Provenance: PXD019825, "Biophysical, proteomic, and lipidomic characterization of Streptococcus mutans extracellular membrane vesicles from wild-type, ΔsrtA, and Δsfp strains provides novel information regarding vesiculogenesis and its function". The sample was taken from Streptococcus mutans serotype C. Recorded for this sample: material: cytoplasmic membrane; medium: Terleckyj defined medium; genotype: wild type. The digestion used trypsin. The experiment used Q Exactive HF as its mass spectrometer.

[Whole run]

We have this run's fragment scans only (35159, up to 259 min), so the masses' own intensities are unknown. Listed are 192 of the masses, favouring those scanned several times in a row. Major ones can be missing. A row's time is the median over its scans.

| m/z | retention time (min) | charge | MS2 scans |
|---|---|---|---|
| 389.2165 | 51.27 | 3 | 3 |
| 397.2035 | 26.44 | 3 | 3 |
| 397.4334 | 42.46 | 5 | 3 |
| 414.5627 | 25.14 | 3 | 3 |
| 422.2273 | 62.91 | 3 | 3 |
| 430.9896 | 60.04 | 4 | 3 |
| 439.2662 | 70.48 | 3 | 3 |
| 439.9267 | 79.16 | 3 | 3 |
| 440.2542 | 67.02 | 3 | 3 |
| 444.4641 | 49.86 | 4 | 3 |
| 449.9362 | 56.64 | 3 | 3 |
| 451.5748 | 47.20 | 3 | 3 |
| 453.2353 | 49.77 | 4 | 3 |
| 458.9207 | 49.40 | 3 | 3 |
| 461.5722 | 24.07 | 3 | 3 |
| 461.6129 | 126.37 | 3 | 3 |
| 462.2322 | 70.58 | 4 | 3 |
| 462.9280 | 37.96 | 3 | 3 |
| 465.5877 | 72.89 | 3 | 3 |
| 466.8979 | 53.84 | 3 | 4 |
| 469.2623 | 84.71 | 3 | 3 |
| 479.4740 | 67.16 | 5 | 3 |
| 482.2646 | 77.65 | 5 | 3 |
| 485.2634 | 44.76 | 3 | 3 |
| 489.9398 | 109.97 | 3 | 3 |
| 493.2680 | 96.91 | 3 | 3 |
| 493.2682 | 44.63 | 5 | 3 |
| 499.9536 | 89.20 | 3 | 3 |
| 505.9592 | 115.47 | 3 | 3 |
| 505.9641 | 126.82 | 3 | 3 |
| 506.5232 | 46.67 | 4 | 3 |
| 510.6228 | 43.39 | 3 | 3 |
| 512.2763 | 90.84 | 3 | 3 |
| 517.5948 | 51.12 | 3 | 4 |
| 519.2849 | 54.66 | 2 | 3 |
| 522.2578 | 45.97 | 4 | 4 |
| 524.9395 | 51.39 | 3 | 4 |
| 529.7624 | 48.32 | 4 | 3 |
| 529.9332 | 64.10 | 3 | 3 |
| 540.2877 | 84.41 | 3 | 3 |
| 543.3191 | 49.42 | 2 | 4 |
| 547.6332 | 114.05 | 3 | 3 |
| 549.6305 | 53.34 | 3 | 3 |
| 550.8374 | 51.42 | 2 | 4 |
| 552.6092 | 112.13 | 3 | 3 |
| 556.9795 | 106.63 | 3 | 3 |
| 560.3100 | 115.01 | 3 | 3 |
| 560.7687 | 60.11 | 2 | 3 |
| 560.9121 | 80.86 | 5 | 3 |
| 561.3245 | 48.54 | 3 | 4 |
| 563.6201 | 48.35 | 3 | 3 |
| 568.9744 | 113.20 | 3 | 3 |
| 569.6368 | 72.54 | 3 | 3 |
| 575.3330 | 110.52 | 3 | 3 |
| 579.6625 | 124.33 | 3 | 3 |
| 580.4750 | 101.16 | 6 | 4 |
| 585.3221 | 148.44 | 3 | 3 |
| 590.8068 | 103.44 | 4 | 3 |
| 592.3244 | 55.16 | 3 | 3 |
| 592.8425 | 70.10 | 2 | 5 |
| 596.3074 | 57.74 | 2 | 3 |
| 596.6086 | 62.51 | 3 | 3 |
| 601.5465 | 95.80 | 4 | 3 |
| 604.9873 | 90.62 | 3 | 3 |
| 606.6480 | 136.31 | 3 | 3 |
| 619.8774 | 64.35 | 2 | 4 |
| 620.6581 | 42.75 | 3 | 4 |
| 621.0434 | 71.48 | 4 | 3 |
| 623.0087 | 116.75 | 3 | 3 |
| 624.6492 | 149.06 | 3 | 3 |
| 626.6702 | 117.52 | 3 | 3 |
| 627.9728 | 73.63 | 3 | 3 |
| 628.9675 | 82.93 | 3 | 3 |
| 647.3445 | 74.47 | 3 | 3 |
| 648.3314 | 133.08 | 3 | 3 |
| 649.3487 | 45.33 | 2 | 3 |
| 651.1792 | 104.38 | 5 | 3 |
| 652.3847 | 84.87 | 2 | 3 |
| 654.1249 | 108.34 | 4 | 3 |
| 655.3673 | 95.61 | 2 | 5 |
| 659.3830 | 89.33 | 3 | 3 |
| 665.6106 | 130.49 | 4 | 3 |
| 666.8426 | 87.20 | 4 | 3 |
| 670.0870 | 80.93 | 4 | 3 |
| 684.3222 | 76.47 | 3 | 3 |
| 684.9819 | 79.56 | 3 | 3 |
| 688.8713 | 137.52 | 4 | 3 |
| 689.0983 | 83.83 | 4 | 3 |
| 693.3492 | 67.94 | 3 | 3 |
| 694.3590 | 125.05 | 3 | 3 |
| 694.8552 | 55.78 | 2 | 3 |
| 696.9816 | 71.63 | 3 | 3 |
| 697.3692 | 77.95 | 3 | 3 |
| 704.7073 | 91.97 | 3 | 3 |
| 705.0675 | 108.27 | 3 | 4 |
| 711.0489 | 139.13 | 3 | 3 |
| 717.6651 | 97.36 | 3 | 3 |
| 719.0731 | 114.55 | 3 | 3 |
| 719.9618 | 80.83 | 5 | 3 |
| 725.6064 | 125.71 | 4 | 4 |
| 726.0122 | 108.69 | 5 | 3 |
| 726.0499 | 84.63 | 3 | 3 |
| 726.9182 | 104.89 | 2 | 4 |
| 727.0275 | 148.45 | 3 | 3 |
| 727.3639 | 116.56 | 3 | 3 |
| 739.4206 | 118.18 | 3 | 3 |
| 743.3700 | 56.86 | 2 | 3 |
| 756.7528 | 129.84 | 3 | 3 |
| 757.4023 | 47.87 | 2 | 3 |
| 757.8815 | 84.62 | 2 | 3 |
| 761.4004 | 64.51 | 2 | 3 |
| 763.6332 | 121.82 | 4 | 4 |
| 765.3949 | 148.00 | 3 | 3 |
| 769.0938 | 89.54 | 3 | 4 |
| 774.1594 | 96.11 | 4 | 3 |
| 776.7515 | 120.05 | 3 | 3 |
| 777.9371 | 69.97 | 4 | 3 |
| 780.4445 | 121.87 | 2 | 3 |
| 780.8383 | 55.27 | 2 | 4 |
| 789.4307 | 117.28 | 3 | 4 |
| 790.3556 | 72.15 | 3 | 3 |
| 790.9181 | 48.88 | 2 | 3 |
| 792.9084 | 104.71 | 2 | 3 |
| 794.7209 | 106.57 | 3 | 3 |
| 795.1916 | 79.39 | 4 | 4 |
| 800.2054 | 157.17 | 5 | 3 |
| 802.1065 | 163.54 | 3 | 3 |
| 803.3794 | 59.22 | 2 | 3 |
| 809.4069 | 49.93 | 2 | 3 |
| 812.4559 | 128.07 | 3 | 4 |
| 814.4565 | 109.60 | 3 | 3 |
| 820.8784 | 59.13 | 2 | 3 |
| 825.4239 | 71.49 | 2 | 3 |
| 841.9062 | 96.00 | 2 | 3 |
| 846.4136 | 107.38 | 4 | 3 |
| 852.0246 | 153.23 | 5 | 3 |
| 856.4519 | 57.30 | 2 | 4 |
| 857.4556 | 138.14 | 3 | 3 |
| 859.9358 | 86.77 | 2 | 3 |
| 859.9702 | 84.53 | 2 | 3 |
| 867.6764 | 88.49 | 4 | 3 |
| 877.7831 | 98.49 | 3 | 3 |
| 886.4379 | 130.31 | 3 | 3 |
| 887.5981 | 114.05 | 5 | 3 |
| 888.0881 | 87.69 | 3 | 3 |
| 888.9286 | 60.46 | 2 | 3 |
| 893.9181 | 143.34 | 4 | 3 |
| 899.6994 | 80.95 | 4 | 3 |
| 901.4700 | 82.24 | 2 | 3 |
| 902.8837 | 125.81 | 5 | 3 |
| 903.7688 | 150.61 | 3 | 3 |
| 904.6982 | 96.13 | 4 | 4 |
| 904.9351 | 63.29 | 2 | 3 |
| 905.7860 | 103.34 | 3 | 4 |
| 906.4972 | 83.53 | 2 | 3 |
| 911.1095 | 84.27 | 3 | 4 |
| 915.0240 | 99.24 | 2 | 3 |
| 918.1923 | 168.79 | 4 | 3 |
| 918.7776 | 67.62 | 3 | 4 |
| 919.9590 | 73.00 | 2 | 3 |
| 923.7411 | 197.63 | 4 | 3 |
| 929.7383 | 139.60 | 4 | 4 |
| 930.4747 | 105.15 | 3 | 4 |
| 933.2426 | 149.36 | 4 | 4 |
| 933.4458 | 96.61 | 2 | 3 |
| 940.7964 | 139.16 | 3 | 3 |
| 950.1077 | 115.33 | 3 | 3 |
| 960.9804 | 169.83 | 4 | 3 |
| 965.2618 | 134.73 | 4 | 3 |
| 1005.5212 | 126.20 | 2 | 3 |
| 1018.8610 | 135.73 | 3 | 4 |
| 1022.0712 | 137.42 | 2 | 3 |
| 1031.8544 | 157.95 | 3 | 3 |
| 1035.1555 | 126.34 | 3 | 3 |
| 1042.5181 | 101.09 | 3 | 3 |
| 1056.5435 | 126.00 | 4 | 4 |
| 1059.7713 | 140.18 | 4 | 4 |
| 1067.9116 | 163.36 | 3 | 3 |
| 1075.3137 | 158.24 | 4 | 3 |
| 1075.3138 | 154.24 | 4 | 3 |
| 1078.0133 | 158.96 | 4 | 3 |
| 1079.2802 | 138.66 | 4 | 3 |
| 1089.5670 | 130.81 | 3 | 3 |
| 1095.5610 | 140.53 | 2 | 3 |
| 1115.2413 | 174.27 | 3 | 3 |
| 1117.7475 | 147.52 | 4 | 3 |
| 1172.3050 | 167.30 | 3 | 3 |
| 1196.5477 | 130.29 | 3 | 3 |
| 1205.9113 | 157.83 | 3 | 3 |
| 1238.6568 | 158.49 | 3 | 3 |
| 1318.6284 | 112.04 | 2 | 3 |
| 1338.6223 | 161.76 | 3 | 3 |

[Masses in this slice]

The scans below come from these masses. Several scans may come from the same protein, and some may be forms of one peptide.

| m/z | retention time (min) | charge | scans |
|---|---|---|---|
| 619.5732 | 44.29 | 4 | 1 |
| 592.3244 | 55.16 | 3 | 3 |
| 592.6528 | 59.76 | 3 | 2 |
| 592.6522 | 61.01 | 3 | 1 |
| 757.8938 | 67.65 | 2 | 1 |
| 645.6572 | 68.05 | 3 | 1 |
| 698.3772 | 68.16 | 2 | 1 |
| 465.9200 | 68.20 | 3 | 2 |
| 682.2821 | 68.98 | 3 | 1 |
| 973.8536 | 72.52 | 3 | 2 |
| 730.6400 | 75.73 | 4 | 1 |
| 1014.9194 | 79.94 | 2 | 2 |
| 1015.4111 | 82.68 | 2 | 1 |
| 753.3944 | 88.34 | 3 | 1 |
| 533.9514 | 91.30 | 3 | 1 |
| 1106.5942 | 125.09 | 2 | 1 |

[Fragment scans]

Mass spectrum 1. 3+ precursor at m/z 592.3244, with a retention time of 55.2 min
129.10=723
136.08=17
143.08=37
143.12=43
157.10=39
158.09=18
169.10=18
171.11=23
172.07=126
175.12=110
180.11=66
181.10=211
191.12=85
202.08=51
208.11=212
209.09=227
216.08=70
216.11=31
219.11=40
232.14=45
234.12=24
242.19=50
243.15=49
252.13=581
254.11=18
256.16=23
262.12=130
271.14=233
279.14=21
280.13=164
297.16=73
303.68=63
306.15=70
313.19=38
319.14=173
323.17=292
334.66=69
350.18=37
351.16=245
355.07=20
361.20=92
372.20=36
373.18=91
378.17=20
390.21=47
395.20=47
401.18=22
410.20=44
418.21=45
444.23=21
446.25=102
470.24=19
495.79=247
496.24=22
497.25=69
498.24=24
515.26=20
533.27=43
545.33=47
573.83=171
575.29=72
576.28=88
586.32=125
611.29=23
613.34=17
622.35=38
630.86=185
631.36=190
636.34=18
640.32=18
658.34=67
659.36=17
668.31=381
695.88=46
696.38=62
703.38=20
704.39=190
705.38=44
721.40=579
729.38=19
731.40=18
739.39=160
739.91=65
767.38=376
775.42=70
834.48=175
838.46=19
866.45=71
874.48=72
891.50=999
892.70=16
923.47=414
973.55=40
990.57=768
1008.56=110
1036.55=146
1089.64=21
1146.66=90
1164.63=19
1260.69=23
What each peak is: 175.12 y1 | 232.14 y2 | 395.20 y3 | 721.40 y6 | 361.20 y6²⁺ | 834.48 y7 | 891.50 y8 | 446.25 y8²⁺ | 990.57 y9 | 495.79 y9²⁺ | 1089.64 y10 | 545.33 y10²⁺ | 1146.66 y11 | 573.83 y11²⁺ | 1260.69 y12 | 630.86 y12²⁺ | 704.39 y13²⁺ | 739.91 y14²⁺ | 775.42 y15²⁺ | 297.16 b3 | 515.26 b5 | 158.09 y1-NH3 | 378.17 y3-NH3 | 575.29 y5-H2O | 576.28 y5-NH3 | 703.38 y6-H2O | 874.48 y8-NH3 | 973.55 y9-NH3 | 622.35 y12-NH3²⁺ | 695.88 y13-NH3²⁺ | 731.40 y14-NH3²⁺ | 208.11 b2-H2O | 209.09 b2-NH3 | 279.14 b3-H2O | 280.13 b3-NH3 | 350.18 b4-H2O | 351.16 b4-NH3 | 497.25 b5-H2O | 498.24 b5-NH3 | 611.29 b6-H2O | 668.31 b7-H2O | 767.38 b8-H2O | 866.45 b9-H2O | 923.47 b10-H2O | 1036.55 b11-H2O | 631.36 b13-H2O²⁺ | 586.32 precursor-H2O³⁺ | 129.10 int(GV-CO) | 143.08 int(AA) | 143.12 int(GI-CO) | 157.10 int(GV) | 169.10 int(PA) | 171.11 int(GI) | 172.07 int(NG) | 191.12 int(AF-CO) | 219.11 int(AF) | 234.12 int(FN-CO) | 242.19 int(IK) | 256.16 int(GVV) | 262.12 int(FN) | 271.14 int(NGV) | 313.19 int(GVVG) | 319.14 int(FNG) | 418.21 int(FNGV) | 136.08 imm(Y) | 696.38 y13-NH3²⁺+i
Best candidate: QPAAFNGVVGIKPTYGR
Est. probability: 99%
Alternative assignments: none in contention
Protein: Glutamyl-tRNA(Gln) amidotransferase subunit A (gatA, Q8DSG5)

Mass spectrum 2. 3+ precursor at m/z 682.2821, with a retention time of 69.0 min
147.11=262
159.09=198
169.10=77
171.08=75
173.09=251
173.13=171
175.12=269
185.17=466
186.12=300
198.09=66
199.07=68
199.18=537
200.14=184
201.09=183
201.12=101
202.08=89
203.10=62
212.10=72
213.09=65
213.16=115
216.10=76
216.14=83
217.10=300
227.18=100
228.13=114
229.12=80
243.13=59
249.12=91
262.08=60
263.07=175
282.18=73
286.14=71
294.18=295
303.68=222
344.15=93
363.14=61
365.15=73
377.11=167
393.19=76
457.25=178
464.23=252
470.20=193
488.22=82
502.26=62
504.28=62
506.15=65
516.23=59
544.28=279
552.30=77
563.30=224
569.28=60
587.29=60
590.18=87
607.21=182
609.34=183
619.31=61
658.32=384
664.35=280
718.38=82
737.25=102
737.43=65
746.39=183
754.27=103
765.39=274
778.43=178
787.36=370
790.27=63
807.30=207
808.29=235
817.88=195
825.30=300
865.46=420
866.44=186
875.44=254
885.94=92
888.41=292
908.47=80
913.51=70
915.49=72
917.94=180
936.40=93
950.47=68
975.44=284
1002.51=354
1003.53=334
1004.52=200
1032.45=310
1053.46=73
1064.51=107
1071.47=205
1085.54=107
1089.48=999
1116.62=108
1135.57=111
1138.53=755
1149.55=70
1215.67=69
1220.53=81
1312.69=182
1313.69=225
What each peak is: 147.11 y1 | 294.18 y2 | 457.25 y3 | 544.28 y4 | 658.32 y5 | 787.36 y6 | 888.41 y7 | 975.44 y8 | 488.22 y8²⁺ | 1032.45 y9 | 1089.48 y10 | 1220.53 y11 | 216.10 b2 | 363.14 b3 | 607.21 b5 | 754.27 b6 | 825.30 b7 | 1071.47 y10-H2O | 198.09 b2-H2O | 199.07 b2-NH3 | 590.18 b5-NH3 | 737.25 b6-NH3 | 807.30 b7-H2O | 808.29 b7-NH3 | 202.08 int(GGS) | 365.15 int(NSY) | 377.11 int(NM[Oxidation]D) | 506.15 int(NM[Oxidation]DE)
Best candidate: TNM[Oxidation]DEFAMGGSTENSYFK
Est. probability: 99%
Alternative assignments: none in contention
Protein: Glutamyl-tRNA(Gln) amidotransferase subunit A (gatA, Q8DSG5)
Further peaks fit a co-eluting peptide: EFGATVIDM[Oxidation]GGGQTTVASMR (3+), giving 175.12 y1 | 393.19 y3 | 464.23 y4 | 563.30 y5 | 664.35 y6 | 718.38 b7 | 765.39 y7 | 950.47 y9 | 1064.51 y11

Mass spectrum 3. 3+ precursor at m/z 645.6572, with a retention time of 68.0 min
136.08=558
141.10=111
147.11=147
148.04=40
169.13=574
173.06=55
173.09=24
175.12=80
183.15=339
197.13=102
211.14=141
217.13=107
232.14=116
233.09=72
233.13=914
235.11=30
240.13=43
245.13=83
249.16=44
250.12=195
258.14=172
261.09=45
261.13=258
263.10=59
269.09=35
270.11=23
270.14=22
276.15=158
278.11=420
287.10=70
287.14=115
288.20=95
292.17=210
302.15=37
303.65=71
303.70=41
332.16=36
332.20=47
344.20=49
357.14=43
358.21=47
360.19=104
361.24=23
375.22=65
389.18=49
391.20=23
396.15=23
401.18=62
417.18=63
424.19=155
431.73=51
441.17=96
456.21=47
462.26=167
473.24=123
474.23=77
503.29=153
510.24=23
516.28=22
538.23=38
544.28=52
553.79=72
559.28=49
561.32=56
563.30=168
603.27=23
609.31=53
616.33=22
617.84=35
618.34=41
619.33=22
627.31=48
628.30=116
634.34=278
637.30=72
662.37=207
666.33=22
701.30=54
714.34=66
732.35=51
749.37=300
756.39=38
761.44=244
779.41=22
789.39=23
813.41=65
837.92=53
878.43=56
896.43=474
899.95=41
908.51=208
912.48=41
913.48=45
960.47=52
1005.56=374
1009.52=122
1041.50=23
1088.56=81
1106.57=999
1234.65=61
What each peak is: 147.11 y1 | 276.15 y2 | 375.22 y3 | 462.26 y4 | 563.30 y5 | 634.34 y6 | 749.37 y7 | 896.43 y8 | 1009.52 y9 | 1106.57 y10 | 553.79 y10²⁺ | 617.84 y11²⁺ | 756.39 y13²⁺ | 837.92 y14²⁺ | 261.13 b2 | 424.19 b3 | 538.23 b4 | 701.30 b5 | 258.14 y2-H2O | 616.33 y6-H2O | 878.43 y8-H2O | 1088.56 y10-H2O | 197.13 b2-CH4SO | 360.19 b3-CH4SO | 474.23 b4-CH4SO | 637.30 b5-CH4SO | 233.13 a2 | 510.24 a4 | 173.09 int(AT) | 183.15 int(PI-CO) | 211.14 int(PI) | 235.11 int(FD-CO) | 250.12 int(YN-CO) | 263.10 int(FD) | 278.11 int(YN) | 292.17 int(YK) | 358.21 int(PIF) | 391.20 int(LYN) | 441.17 int(YNY) | 473.24 int(PIFD) | 544.28 int(PIFDA) | 136.08 imm(Y) | 618.34 y11²⁺+i
Best candidate: M[Oxidation]LYNYKPIFDATSVEK
Est. probability: 99%
Alternative assignments: none in contention
Protein: Glutamyl-tRNA(Gln) amidotransferase subunit A (gatA, Q8DSG5)
Further peaks fit a co-eluting peptide: DGNPFVTAETLK (2+), giving 173.06 b2 | 287.10 b3 | 361.24 y3 | 561.32 y5 | 662.37 y6 | 761.44 y7 | 908.51 y8 | 1005.56 y9

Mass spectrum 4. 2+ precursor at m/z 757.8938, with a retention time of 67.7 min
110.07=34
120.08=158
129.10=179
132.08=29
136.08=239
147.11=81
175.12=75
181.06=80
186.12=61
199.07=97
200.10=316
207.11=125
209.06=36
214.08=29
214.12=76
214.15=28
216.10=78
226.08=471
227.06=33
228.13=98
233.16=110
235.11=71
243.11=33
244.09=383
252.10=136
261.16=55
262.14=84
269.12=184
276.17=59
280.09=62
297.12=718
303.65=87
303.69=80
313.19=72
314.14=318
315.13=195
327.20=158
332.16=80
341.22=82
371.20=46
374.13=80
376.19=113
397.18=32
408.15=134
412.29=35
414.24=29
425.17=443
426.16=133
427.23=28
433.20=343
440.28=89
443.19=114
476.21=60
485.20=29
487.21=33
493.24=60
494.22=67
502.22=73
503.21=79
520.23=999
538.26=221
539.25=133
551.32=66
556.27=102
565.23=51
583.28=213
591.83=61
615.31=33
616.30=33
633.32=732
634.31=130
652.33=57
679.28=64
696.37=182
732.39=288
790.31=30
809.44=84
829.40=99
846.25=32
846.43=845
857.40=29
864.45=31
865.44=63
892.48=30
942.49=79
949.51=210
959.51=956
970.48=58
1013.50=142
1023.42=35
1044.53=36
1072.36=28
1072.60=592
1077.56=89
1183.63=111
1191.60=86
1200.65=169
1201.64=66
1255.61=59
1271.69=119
What each peak is: 147.11 y1 | 262.14 y2 | 376.19 y3 | 433.20 y4 | 520.23 y5 | 633.32 y6 | 732.39 y7 | 846.43 y8 | 959.51 y9 | 1072.60 y10 | 1200.65 y11 | 1271.69 y12 | 244.09 b2 | 315.13 b3 | 443.19 b4 | 556.27 b5 | 129.10 y1-H2O | 502.22 y5-H2O | 503.21 y5-NH3 | 615.31 y6-H2O | 616.30 y6-NH3 | 829.40 y8-NH3 | 942.49 y9-NH3 | 1183.63 y11-NH3 | 591.83 y11-H2O²⁺ | 226.08 b2-H2O | 227.06 b2-NH3 | 297.12 b3-H2O | 425.17 b4-H2O | 426.16 b4-NH3 | 538.26 b5-H2O | 539.25 b5-NH3 | 652.33 b6-NH3 | 864.45 b8-H2O | 865.44 b8-NH3 | 216.10 a2 | 186.12 int(NV-CO) | 200.10 int(AQ) | 214.12 int(NV) | 228.13 int(LN) | 313.19 int(AQL) | 314.14 int(NAQ) | 327.20 int(LNV) | 341.22 int(LLN) | 374.13 int(SGND) | 427.23 int(NAQL) | 440.28 int(LLNV)
Best candidate: ENAQLLNVISGNDK
Est. probability: 99%
Alternative assignments: none in contention
Protein: Glutamyl-tRNA(Gln) amidotransferase subunit A (gatA, Q8DSG5)
Further peaks fit a co-eluting peptide: LFNQGM[Oxidation]ILGTSYR (2+), giving 175.12 y1 | 261.16 b2 | 583.28 y5 | 696.37 y6 | 809.44 y7 | 1013.50 y9 | 1255.61 y11

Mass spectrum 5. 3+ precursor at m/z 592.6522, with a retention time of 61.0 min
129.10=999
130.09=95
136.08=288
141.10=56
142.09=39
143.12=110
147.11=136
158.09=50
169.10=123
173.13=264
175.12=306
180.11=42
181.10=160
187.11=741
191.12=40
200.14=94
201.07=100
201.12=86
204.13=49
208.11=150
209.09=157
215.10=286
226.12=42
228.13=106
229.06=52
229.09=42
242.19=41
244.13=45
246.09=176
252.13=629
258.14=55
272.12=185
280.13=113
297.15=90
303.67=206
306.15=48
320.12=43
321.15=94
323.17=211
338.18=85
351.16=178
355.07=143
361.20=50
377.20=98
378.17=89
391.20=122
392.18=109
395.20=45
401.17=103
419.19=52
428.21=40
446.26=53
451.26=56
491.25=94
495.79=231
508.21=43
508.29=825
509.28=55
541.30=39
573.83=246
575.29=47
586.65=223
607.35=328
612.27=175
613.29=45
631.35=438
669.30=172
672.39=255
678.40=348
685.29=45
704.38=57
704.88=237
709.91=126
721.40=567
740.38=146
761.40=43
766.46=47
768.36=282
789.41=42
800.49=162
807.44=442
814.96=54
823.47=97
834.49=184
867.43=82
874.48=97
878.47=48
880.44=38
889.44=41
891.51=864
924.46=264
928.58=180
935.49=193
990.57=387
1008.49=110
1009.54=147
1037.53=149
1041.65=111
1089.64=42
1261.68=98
Against scan 1, this peptide measures about 0.98 Da heavier. Shared peaks include that scan's y6²⁺, y7, y8, y8²⁺, y9, y9²⁺, y10 and y11²⁺. Moved by the same mass, divided by the ion's charge: that scan's y12 to 1261.68, y12²⁺ to 631.35, y13²⁺ to 704.88.
What each peak is: 175.12 y1 | 395.20 y3 | 721.40 y6 | 361.20 y6²⁺ | 834.49 y7 | 891.51 y8 | 446.26 y8²⁺ | 990.57 y9 | 495.79 y9²⁺ | 1089.64 y10 | 573.83 y11²⁺ | 1261.68 y12 | 631.35 y12²⁺ | 704.88 y13²⁺ | 226.12 b2 | 297.15 b3 | 158.09 y1-NH3 | 575.29 y5-H2O | 704.38 y6-NH3 | 874.48 y8-NH3 | 208.11 b2-H2O | 209.09 b2-NH3 | 280.13 b3-NH3 | 351.16 b4-NH3 | 612.27 b6-H2O | 669.30 b7-H2O | 768.36 b8-H2O | 867.43 b9-H2O | 924.46 b10-H2O | 1037.53 b11-H2O | 586.65 precursor-H2O³⁺ | 272.12 int(N[Deamidated]GV) | 320.12 int(FN[Deamidated]G) | 419.19 int(FN[Deamidated]GV) | 136.08 imm(Y)
Best candidate: QPAAFN[Deamidated]GVVGIKPTYGR
Est. probability: 98%
Alternative assignments: none in contention
Protein: Glutamyl-tRNA(Gln) amidotransferase subunit A (gatA, Q8DSG5)

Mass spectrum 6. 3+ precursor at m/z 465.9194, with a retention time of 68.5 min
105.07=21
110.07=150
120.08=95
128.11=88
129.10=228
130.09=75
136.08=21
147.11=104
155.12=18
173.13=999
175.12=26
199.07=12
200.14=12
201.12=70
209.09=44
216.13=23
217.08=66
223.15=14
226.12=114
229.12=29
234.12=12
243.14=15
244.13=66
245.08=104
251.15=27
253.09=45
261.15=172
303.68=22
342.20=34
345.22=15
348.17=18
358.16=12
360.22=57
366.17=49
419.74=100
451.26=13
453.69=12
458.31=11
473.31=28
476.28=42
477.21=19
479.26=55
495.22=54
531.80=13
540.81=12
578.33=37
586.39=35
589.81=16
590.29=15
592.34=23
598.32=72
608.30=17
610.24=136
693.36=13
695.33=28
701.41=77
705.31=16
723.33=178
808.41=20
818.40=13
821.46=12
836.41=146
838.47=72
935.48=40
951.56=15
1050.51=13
What each peak is: 147.11 y1 | 261.15 y2 | 360.22 y3 | 473.31 y4 | 586.39 y5 | 701.41 y6 | 838.47 y7 | 419.74 y7²⁺ | 951.56 y8 | 476.28 y8²⁺ | 540.81 y9²⁺ | 598.32 y10²⁺ | 201.12 b2 | 695.33 b6 | 348.17 b6²⁺ | 129.10 y1-H2O | 130.09 y1-NH3 | 243.14 y2-H2O | 244.13 y2-NH3 | 531.80 y9-H2O²⁺ | 589.81 y10-NH3²⁺ | 173.13 a2 | 217.08 int(DE-CO) | 223.15 int(LH-CO) | 229.12 int(ID) | 245.08 int(DE) | 251.15 int(LH) | 253.09 int(HD) | 342.20 int(DLL) | 358.16 int(IDE) | 366.17 int(LHD) | 479.26 int(LHDL) | 495.22 int(DELH) | 110.07 imm(H)
Best candidate: SIDELHDLLVNK
Est. probability: 99%
Alternative assignments: none in contention
Protein: Glutamyl-tRNA(Gln) amidotransferase subunit A (gatA, Q8DSG5)

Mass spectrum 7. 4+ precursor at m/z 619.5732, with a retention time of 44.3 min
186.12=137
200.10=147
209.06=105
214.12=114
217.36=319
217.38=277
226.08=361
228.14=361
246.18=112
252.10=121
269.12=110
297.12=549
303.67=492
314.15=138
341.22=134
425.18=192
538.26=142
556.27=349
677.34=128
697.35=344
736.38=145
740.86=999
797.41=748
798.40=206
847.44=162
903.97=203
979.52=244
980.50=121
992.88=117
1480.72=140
What each peak is: 246.18 y2 | 736.38 y7 | 979.52 y9 | 697.35 y13²⁺ | 1480.72 y14 | 740.86 y14²⁺ | 797.41 y15²⁺ | 903.97 y17²⁺ | 556.27 b5 | 226.08 b2-H2O | 297.12 b3-H2O | 425.18 b4-H2O | 538.26 b5-H2O | 186.12 int(NV-CO) | 200.10 int(AQ) | 214.12 int(NV) | 228.14 int(LN) | 314.15 int(NAQ) | 341.22 int(LLN)
Best candidate: ENAQLLNVISGNDKKDSTSSQVK
Est. probability: 90%
Alternative assignments: none in contention
Protein: Glutamyl-tRNA(Gln) amidotransferase subunit A (gatA, Q8DSG5)

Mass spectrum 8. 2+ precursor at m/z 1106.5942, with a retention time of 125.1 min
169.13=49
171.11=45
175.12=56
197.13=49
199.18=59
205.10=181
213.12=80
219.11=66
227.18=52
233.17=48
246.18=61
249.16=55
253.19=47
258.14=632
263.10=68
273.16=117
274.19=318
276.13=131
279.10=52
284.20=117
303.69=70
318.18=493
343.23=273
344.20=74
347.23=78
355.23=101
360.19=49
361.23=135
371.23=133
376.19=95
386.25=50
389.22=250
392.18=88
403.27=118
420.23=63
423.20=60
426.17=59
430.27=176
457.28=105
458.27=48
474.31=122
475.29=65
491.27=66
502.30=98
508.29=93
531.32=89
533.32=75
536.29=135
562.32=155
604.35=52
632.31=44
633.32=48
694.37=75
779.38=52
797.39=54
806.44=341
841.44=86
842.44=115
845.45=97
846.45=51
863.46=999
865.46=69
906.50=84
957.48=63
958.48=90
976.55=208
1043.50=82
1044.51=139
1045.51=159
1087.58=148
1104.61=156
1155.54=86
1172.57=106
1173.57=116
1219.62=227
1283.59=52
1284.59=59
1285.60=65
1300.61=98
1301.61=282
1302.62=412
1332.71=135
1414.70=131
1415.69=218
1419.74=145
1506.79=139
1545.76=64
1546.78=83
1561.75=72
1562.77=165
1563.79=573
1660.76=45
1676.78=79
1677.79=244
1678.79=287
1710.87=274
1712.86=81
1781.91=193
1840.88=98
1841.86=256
What each peak is: 246.18 y2 | 347.23 y3 | 475.29 y4 | 562.32 y5 | 806.44 y7 | 863.46 y8 | 976.55 y9 | 1104.61 y10 | 1219.62 y11 | 1332.71 y12 | 1419.74 y13 | 1506.79 y14 | 1563.79 y15 | 1710.87 y16 | 1781.91 y17 | 205.10 b2 | 318.18 b3 | 502.30 b5 | 457.28 y4-H2O | 458.27 y4-NH3 | 845.45 y8-H2O | 846.45 y8-NH3 | 1087.58 y10-NH3 | 1546.78 y15-NH3 | 474.31 a5 | 276.13 int(AFG) | 284.20 int(GLI) | 355.23 int(GLIA) | 389.22 int(IAFG)
Best candidate: FGLIAFGSSLDQIGPFSQTVK
Est. probability: 90%
Alternative assignments: none in contention
Protein: Glutamyl-tRNA(Gln) amidotransferase subunit A (gatA, Q8DSG5)

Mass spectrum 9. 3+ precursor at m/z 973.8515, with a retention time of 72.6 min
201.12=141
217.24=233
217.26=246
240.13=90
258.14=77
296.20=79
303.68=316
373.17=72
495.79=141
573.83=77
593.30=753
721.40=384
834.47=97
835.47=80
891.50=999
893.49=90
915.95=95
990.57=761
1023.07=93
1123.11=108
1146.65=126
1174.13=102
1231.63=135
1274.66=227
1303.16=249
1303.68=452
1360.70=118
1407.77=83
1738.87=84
Against scan 5, the neutral mass is about 1143.60 Da heavier. The peaks in common include scan 5's y6, y7, y8, y9, y9²⁺ and y11²⁺.
What each peak is: 593.30 y5 | 721.40 y6 | 834.47 y7 | 891.50 y8 | 990.57 y9 | 495.79 y9²⁺ | 1146.65 y11 | 573.83 y11²⁺ | 1023.07 y19²⁺ | 1174.13 y23²⁺ | 1231.63 y24²⁺ | 1303.68 y26²⁺ | 201.12 b2 | 915.95 b19²⁺ | 296.20 b3-H2O | 240.13 int(PAA) | 258.14 int(SLG) | 373.17 int(LGSD)
Best candidate: LSLGSDTGGSIRQPAAFN[Deamidated]GVVGIKPTYGR
Est. probability: 55%
Alternative assignments: LSLGSDTGGSIRQ[Deamidated]PAAFNGVVGIKPTYGR (prob. 15%); LSLGSDTGGSIRQPAAFNGVVGIKPTYGR isolated at M+1 (prob. 10%)
Protein: Glutamyl-tRNA(Gln) amidotransferase subunit A (gatA, Q8DSG5)

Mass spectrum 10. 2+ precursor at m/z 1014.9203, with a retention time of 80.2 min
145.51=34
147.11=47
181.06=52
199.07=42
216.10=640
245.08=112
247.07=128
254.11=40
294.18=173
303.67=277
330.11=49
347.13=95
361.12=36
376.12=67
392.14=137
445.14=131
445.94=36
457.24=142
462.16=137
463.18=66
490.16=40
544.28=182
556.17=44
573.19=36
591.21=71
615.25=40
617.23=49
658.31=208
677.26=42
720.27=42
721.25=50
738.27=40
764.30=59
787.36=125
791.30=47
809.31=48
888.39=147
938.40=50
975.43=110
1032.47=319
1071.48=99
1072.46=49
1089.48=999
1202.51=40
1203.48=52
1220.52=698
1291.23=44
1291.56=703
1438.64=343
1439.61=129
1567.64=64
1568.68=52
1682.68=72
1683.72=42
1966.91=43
Relative to scan 2, this peptide measures about 16.00 Da lighter. The peaks in common include scan 2's y4, y5, y6, y7, y8, y9, y10 and y11. Shifted by that mass: that scan's b3 to 347.13, b5 to 591.21, b6 to 738.27, b7 to 809.31.
What each peak is: 147.11 y1 | 294.18 y2 | 457.24 y3 | 544.28 y4 | 658.31 y5 | 787.36 y6 | 888.39 y7 | 975.43 y8 | 1032.47 y9 | 1089.48 y10 | 1220.52 y11 | 1291.56 y12 | 1438.64 y13 | 1567.64 y14 | 1682.68 y15 | 216.10 b2 | 347.13 b3 | 462.16 b4 | 591.21 b5 | 738.27 b6 | 809.31 b7 | 1071.48 y10-H2O | 1072.46 y10-NH3 | 1202.51 y11-H2O | 1203.48 y11-NH3 | 199.07 b2-NH3 | 330.11 b3-NH3 | 445.14 b4-NH3 | 573.19 b5-H2O | 720.27 b6-H2O | 721.25 b6-NH3 | 791.30 b7-H2O | 245.08 int(DE) | 247.07 int(MD) | 361.12 int(NMD) | 376.12 int(MDE) | 392.14 int(DEF) | 463.18 int(DEFA) | 490.16 int(NMDE)
Best candidate: TNMDEFAMGGSTENSYFK
Est. probability: 99%
Alternative assignments: none in contention
Protein: Glutamyl-tRNA(Gln) amidotransferase subunit A (gatA, Q8DSG5)

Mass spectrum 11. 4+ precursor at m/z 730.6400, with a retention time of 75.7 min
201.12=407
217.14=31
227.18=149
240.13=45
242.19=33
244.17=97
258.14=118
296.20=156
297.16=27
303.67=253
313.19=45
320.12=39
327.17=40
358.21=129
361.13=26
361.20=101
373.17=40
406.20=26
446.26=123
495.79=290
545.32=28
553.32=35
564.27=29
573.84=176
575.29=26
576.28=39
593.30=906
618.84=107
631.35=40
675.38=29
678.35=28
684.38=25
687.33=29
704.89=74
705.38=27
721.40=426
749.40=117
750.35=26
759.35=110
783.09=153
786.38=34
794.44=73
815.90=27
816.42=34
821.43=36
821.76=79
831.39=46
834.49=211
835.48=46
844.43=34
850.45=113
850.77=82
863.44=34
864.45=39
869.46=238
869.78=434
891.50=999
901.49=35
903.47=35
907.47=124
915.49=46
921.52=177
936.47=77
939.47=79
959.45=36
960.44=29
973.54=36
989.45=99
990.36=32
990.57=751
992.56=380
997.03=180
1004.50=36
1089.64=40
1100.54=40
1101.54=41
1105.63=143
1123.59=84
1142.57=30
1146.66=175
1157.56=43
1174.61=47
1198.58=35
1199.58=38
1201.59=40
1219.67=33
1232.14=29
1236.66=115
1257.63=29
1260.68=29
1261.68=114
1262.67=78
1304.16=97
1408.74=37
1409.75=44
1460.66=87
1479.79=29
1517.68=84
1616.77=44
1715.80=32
Compared with scan 5, the neutral mass is about 1143.60 Da heavier. The peaks in common include scan 5's y8²⁺, y9, y9²⁺, y10, y11²⁺, y12, y12²⁺ and y13²⁺.
What each peak is: 593.30 y5 | 297.16 y5²⁺ | 721.40 y6 | 361.20 y6²⁺ | 834.49 y7 | 891.50 y8 | 446.26 y8²⁺ | 990.57 y9 | 495.79 y9²⁺ | 1089.64 y10 | 545.32 y10²⁺ | 1146.66 y11 | 573.84 y11²⁺ | 1261.68 y12 | 631.35 y12²⁺ | 1408.74 y13 | 704.89 y13²⁺ | 1479.79 y14 | 1123.59 y22²⁺ | 749.40 y22³⁺ | 783.09 y23³⁺ | 821.43 y24³⁺ | 850.45 y25³⁺ | 869.46 y26³⁺ | 201.12 b2 | 575.29 y5-H2O | 576.28 y5-NH3 | 973.54 y9-NH3 | 296.20 b3-H2O | 240.13 int(PAA) | 242.19 int(IK) | 258.14 int(SLG) | 320.12 int(FN[Deamidated]G) | 361.13 int(GSDT) | 373.17 int(LGSD) | 821.76 y24³⁺+i | 1409.75 y13+i
Best candidate: LSLGSDTGGSIRQPAAFN[Deamidated]GVVGIKPTYGR
Est. probability: 99%
Alternative assignments: none in contention
Protein: Glutamyl-tRNA(Gln) amidotransferase subunit A (gatA, Q8DSG5)

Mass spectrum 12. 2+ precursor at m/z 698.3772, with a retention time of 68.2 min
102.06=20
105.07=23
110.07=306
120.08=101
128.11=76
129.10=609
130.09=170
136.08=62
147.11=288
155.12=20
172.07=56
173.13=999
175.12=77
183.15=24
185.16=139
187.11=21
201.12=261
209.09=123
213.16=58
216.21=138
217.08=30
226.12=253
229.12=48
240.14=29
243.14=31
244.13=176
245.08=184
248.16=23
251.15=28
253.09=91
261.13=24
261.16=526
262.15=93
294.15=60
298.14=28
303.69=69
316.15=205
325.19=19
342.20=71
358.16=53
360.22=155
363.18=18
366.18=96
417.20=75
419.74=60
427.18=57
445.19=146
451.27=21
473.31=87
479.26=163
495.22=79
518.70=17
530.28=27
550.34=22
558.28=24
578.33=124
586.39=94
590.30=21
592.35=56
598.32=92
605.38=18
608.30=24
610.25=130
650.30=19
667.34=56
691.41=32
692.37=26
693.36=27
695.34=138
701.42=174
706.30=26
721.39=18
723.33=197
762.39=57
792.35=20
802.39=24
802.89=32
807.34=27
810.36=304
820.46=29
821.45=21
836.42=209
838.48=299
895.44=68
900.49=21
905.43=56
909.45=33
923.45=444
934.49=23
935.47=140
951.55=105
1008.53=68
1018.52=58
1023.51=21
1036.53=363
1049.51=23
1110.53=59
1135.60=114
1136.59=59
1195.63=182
Same neutral mass as scan 6, at another charge and at about the same time. Recurring here: scan 6's y3, y4, y5, y6, y7, y7²⁺, y8 and y10²⁺.
What each peak is: 147.11 y1 | 261.16 y2 | 360.22 y3 | 473.31 y4 | 586.39 y5 | 701.42 y6 | 838.48 y7 | 419.74 y7²⁺ | 951.55 y8 | 1195.63 y10 | 598.32 y10²⁺ | 201.12 b2 | 316.15 b3 | 445.19 b4 | 558.28 b5 | 695.34 b6 | 810.36 b7 | 923.45 b8 | 1036.53 b9 | 1135.60 b10 | 129.10 y1-H2O | 130.09 y1-NH3 | 243.14 y2-H2O | 244.13 y2-NH3 | 820.46 y7-H2O | 821.45 y7-NH3 | 298.14 b3-H2O | 427.18 b4-H2O | 792.35 b7-H2O | 905.43 b8-H2O | 1018.52 b9-H2O | 173.13 a2 | 417.20 a4 | 530.28 a5 | 667.34 a6 | 185.16 int(LV-CO) | 213.16 int(LV) | 217.08 int(DE-CO) | 229.12 int(ID) | 245.08 int(DE) | 251.15 int(LH) | 253.09 int(HD) | 342.20 int(DLL) | 358.16 int(IDE) | 366.18 int(LHD) | 479.26 int(LHDL) | 495.22 int(DELH) | 102.06 imm(E) | 110.07 imm(H)
Best candidate: SIDELHDLLVNK
Est. probability: 99%
Alternative assignments: none in contention
Protein: Glutamyl-tRNA(Gln) amidotransferase subunit A (gatA, Q8DSG5)

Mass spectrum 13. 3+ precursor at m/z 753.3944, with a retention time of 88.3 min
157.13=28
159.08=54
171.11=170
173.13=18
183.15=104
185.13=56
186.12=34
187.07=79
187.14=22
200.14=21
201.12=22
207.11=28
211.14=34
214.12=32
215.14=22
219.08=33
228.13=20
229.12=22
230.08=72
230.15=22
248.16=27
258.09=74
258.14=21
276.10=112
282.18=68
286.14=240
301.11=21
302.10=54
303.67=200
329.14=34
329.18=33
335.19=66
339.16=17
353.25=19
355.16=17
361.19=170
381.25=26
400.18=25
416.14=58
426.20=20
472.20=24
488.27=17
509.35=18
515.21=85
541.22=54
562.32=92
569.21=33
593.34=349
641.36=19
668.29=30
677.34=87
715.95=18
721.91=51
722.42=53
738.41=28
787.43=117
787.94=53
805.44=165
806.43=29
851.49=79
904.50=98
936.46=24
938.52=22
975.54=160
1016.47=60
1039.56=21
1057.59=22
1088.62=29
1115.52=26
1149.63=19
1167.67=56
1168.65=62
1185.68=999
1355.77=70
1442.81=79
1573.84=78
What each peak is: 248.16 y2 | 335.19 y3 | 562.32 y5 | 677.34 y6 | 805.44 y7 | 904.50 y8 | 975.54 y9 | 488.27 y9²⁺ | 1088.62 y10 | 1185.68 y11 | 593.34 y11²⁺ | 1355.77 y13 | 1442.81 y14 | 721.91 y14²⁺ | 1573.84 y15 | 787.43 y15²⁺ | 171.11 b2 | 286.14 b3 | 472.20 b5 | 230.15 y2-H2O | 1167.67 y11-H2O | 1168.65 y11-NH3 | 641.36 y12-NH3²⁺ | 339.16 b4-H2O | 569.21 b6-NH3 | 668.29 b7-NH3 | 258.14 a3 | 157.13 int(LA-CO) | 159.08 int(DA-CO) | 173.13 int(IS-CO) | 183.15 int(IP-CO) | 185.13 int(LA) | 186.12 int(NV-CO) | 187.07 int(DA) | 200.14 int(NI-CO) | 201.12 int(IS) | 211.14 int(IP) | 214.12 int(NV) | 219.08 int(MS) | 228.13 int(NI) | 229.12 int(ID) | 230.08 int(DN) | 258.09 int(MSG-H2O) | 276.10 int(MSG) | 282.18 int(PLA) | 301.11 int(ADN) | 302.10 int(DAD) | 329.14 int(DNV) | 381.25 int(GIPL) | 416.14 int(DADN)
Best candidate: GIDADNVMSGIPLAVKDNISTK
Est. probability: 99%
Alternative assignments: none in contention
Protein: Glutamyl-tRNA(Gln) amidotransferase subunit A (gatA, Q8DSG5)

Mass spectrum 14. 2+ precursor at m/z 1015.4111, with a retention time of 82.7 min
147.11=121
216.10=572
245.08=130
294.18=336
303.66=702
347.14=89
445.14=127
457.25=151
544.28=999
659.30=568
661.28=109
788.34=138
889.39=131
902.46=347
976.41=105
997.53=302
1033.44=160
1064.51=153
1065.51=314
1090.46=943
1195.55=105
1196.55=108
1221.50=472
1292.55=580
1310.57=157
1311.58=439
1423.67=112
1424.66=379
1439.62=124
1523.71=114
Against scan 10, the neutral mass is about 0.98 Da heavier. Recurring here: scan 10's b2, b3, y1, y2, y3 and y4. Moved by the same mass: scan 10's y5 to 659.30, y6 to 788.34, y7 to 889.39, y8 to 976.41, y9 to 1033.44.
What each peak is: 147.11 y1 | 294.18 y2 | 457.25 y3 | 544.28 y4 | 659.30 y5 | 788.34 y6 | 889.39 y7 | 976.41 y8 | 1033.44 y9 | 1090.46 y10 | 1221.50 y11 | 1292.55 y12 | 1439.62 y13 | 216.10 b2 | 347.14 b3 | 445.14 b4-NH3 | 245.08 int(DE)
Best candidate: TNMDEFAMGGSTEN[Deamidated]SYFK
Est. probability: 99%
Alternative assignments: none in contention
Protein: Glutamyl-tRNA(Gln) amidotransferase subunit A (gatA, Q8DSG5)

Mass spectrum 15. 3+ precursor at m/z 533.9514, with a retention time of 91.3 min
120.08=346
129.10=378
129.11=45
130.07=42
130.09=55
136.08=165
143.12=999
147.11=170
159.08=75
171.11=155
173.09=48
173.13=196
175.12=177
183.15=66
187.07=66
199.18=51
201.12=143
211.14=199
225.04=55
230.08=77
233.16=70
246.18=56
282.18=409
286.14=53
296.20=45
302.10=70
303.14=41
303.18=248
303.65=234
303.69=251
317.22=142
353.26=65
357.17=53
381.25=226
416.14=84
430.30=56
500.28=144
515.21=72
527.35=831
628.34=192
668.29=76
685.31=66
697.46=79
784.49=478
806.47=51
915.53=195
Relative to scan 13, this peptide measures about 658.33 Da lighter. Recurring here: that scan's b2 and b3. Shifted by that mass: that scan's y7 to 147.11 (y1 here), y8 to 246.18 (y2 here), y9 to 317.22 (y3 here), y11 to 527.35 (y5 here), y14 to 784.49 (y8 here).
What each peak is: 147.11 y1 | 246.18 y2 | 317.22 y3 | 430.30 y4 | 527.35 y5 | 697.46 y7 | 784.49 y8 | 915.53 y9 | 171.11 b2 | 286.14 b3 | 357.17 b4 | 685.31 b7 | 129.10 y1-H2O | 130.09 y1-NH3 | 668.29 b7-NH3 | 143.12 a2 | 159.08 int(DA-CO) | 183.15 int(IP-CO) | 187.07 int(DA) | 211.14 int(IP) | 230.08 int(DN) | 282.18 int(PLA) | 302.10 int(DAD) | 381.25 int(GIPL) | 416.14 int(DADN)
Best candidate: GIDADNVMSGIPLAVK
Est. probability: 99%
Alternative assignments: none in contention
Protein: Glutamyl-tRNA(Gln) amidotransferase subunit A (gatA, Q8DSG5)

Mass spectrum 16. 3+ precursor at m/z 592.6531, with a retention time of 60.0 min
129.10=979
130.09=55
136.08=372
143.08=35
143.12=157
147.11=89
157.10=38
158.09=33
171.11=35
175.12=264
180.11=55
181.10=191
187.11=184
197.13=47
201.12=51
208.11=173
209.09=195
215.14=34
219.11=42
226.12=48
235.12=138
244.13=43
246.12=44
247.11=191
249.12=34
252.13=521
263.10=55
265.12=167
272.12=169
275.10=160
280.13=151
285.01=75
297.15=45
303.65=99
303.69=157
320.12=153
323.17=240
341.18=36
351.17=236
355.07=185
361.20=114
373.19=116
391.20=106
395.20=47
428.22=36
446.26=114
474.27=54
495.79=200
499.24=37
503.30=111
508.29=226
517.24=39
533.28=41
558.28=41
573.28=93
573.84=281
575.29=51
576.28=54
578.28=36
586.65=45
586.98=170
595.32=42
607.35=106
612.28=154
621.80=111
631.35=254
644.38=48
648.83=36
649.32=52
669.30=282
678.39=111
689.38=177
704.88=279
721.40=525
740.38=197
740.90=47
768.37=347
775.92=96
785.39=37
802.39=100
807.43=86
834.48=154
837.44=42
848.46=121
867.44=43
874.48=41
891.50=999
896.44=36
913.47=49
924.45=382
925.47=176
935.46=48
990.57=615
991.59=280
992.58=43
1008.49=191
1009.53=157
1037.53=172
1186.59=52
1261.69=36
Same precursor as scan 5. Shared peaks include that scan's y8, y8²⁺, y9, y9²⁺, y11²⁺, y12, y12²⁺ and y13²⁺.
What each peak is: 175.12 y1 | 395.20 y3 | 721.40 y6 | 361.20 y6²⁺ | 834.48 y7 | 891.50 y8 | 446.26 y8²⁺ | 990.57 y9 | 495.79 y9²⁺ | 573.84 y11²⁺ | 1261.69 y12 | 631.35 y12²⁺ | 704.88 y13²⁺ | 775.92 y15²⁺ | 226.12 b2 | 297.15 b3 | 158.09 y1-NH3 | 575.29 y5-H2O | 576.28 y5-NH3 | 874.48 y8-NH3 | 208.11 b2-H2O | 209.09 b2-NH3 | 280.13 b3-NH3 | 351.17 b4-NH3 | 612.28 b6-H2O | 669.30 b7-H2O | 768.37 b8-H2O | 867.44 b9-H2O | 924.45 b10-H2O | 1037.53 b11-H2O | 586.65 precursor-H2O³⁺ | 586.98 precursor-NH3³⁺ | 129.10 int(GV-CO) | 143.08 int(AA) | 143.12 int(GI-CO) | 157.10 int(GV) | 171.11 int(GI) | 219.11 int(AF) | 247.11 int(TY-H2O) | 263.10 int(FN[Deamidated]) | 265.12 int(TY) | 272.12 int(N[Deamidated]GV) | 320.12 int(FN[Deamidated]G) | 136.08 imm(Y)
Best candidate: QPAAFN[Deamidated]GVVGIKPTYGR
Est. probability: 99%
Alternative assignments: none in contention
Protein: Glutamyl-tRNA(Gln) amidotransferase subunit A (gatA, Q8DSG5)

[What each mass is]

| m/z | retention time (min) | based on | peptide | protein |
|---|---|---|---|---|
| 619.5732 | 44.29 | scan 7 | ENAQLLNVISGNDKKDSTSSQVK | gatA |
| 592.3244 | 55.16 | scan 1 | QPAAFNGVVGIKPTYGR | gatA |
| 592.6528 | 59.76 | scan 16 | QPAAFN[Deamidated]GVVGIKPTYGR | gatA |
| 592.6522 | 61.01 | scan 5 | QPAAFN[Deamidated]GVVGIKPTYGR | gatA |
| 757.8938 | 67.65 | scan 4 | ENAQLLNVISGNDK | gatA |
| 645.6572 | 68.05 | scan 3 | M[Oxidation]LYNYKPIFDATSVEK | gatA |
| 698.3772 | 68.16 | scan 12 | SIDELHDLLVNK | gatA |
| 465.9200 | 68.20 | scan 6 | SIDELHDLLVNK | gatA |
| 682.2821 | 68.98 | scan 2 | TNM[Oxidation]DEFAMGGSTENSYFK | gatA |
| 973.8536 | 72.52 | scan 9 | LSLGSDTGGSIRQPAAFN[Deamidated]GVVGIKPTYGR (modification uncertain) | gatA |
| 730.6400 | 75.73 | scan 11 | LSLGSDTGGSIRQPAAFN[Deamidated]GVVGIKPTYGR | gatA |
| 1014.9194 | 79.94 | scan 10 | TNMDEFAMGGSTENSYFK | gatA |
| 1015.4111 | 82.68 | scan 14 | TNMDEFAMGGSTEN[Deamidated]SYFK | gatA |
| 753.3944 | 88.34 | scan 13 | GIDADNVMSGIPLAVKDNISTK | gatA |
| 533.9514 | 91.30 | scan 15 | GIDADNVMSGIPLAVK | gatA |
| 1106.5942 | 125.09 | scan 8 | FGLIAFGSSLDQIGPFSQTVK | gatA |

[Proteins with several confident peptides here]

- Scans 1, 2, 3, 4, 5, 6, 7, 8, 9, 10, 11, 12, 13, 14, 15 and 16: 10 peptides of Glutamyl-tRNA(Gln) amidotransferase subunit A (gatA, Q8DSG5). These scans cover residues 7-18, 62-83, 93-108, 120-137, 167-195 and 199-242 of its 488 residues.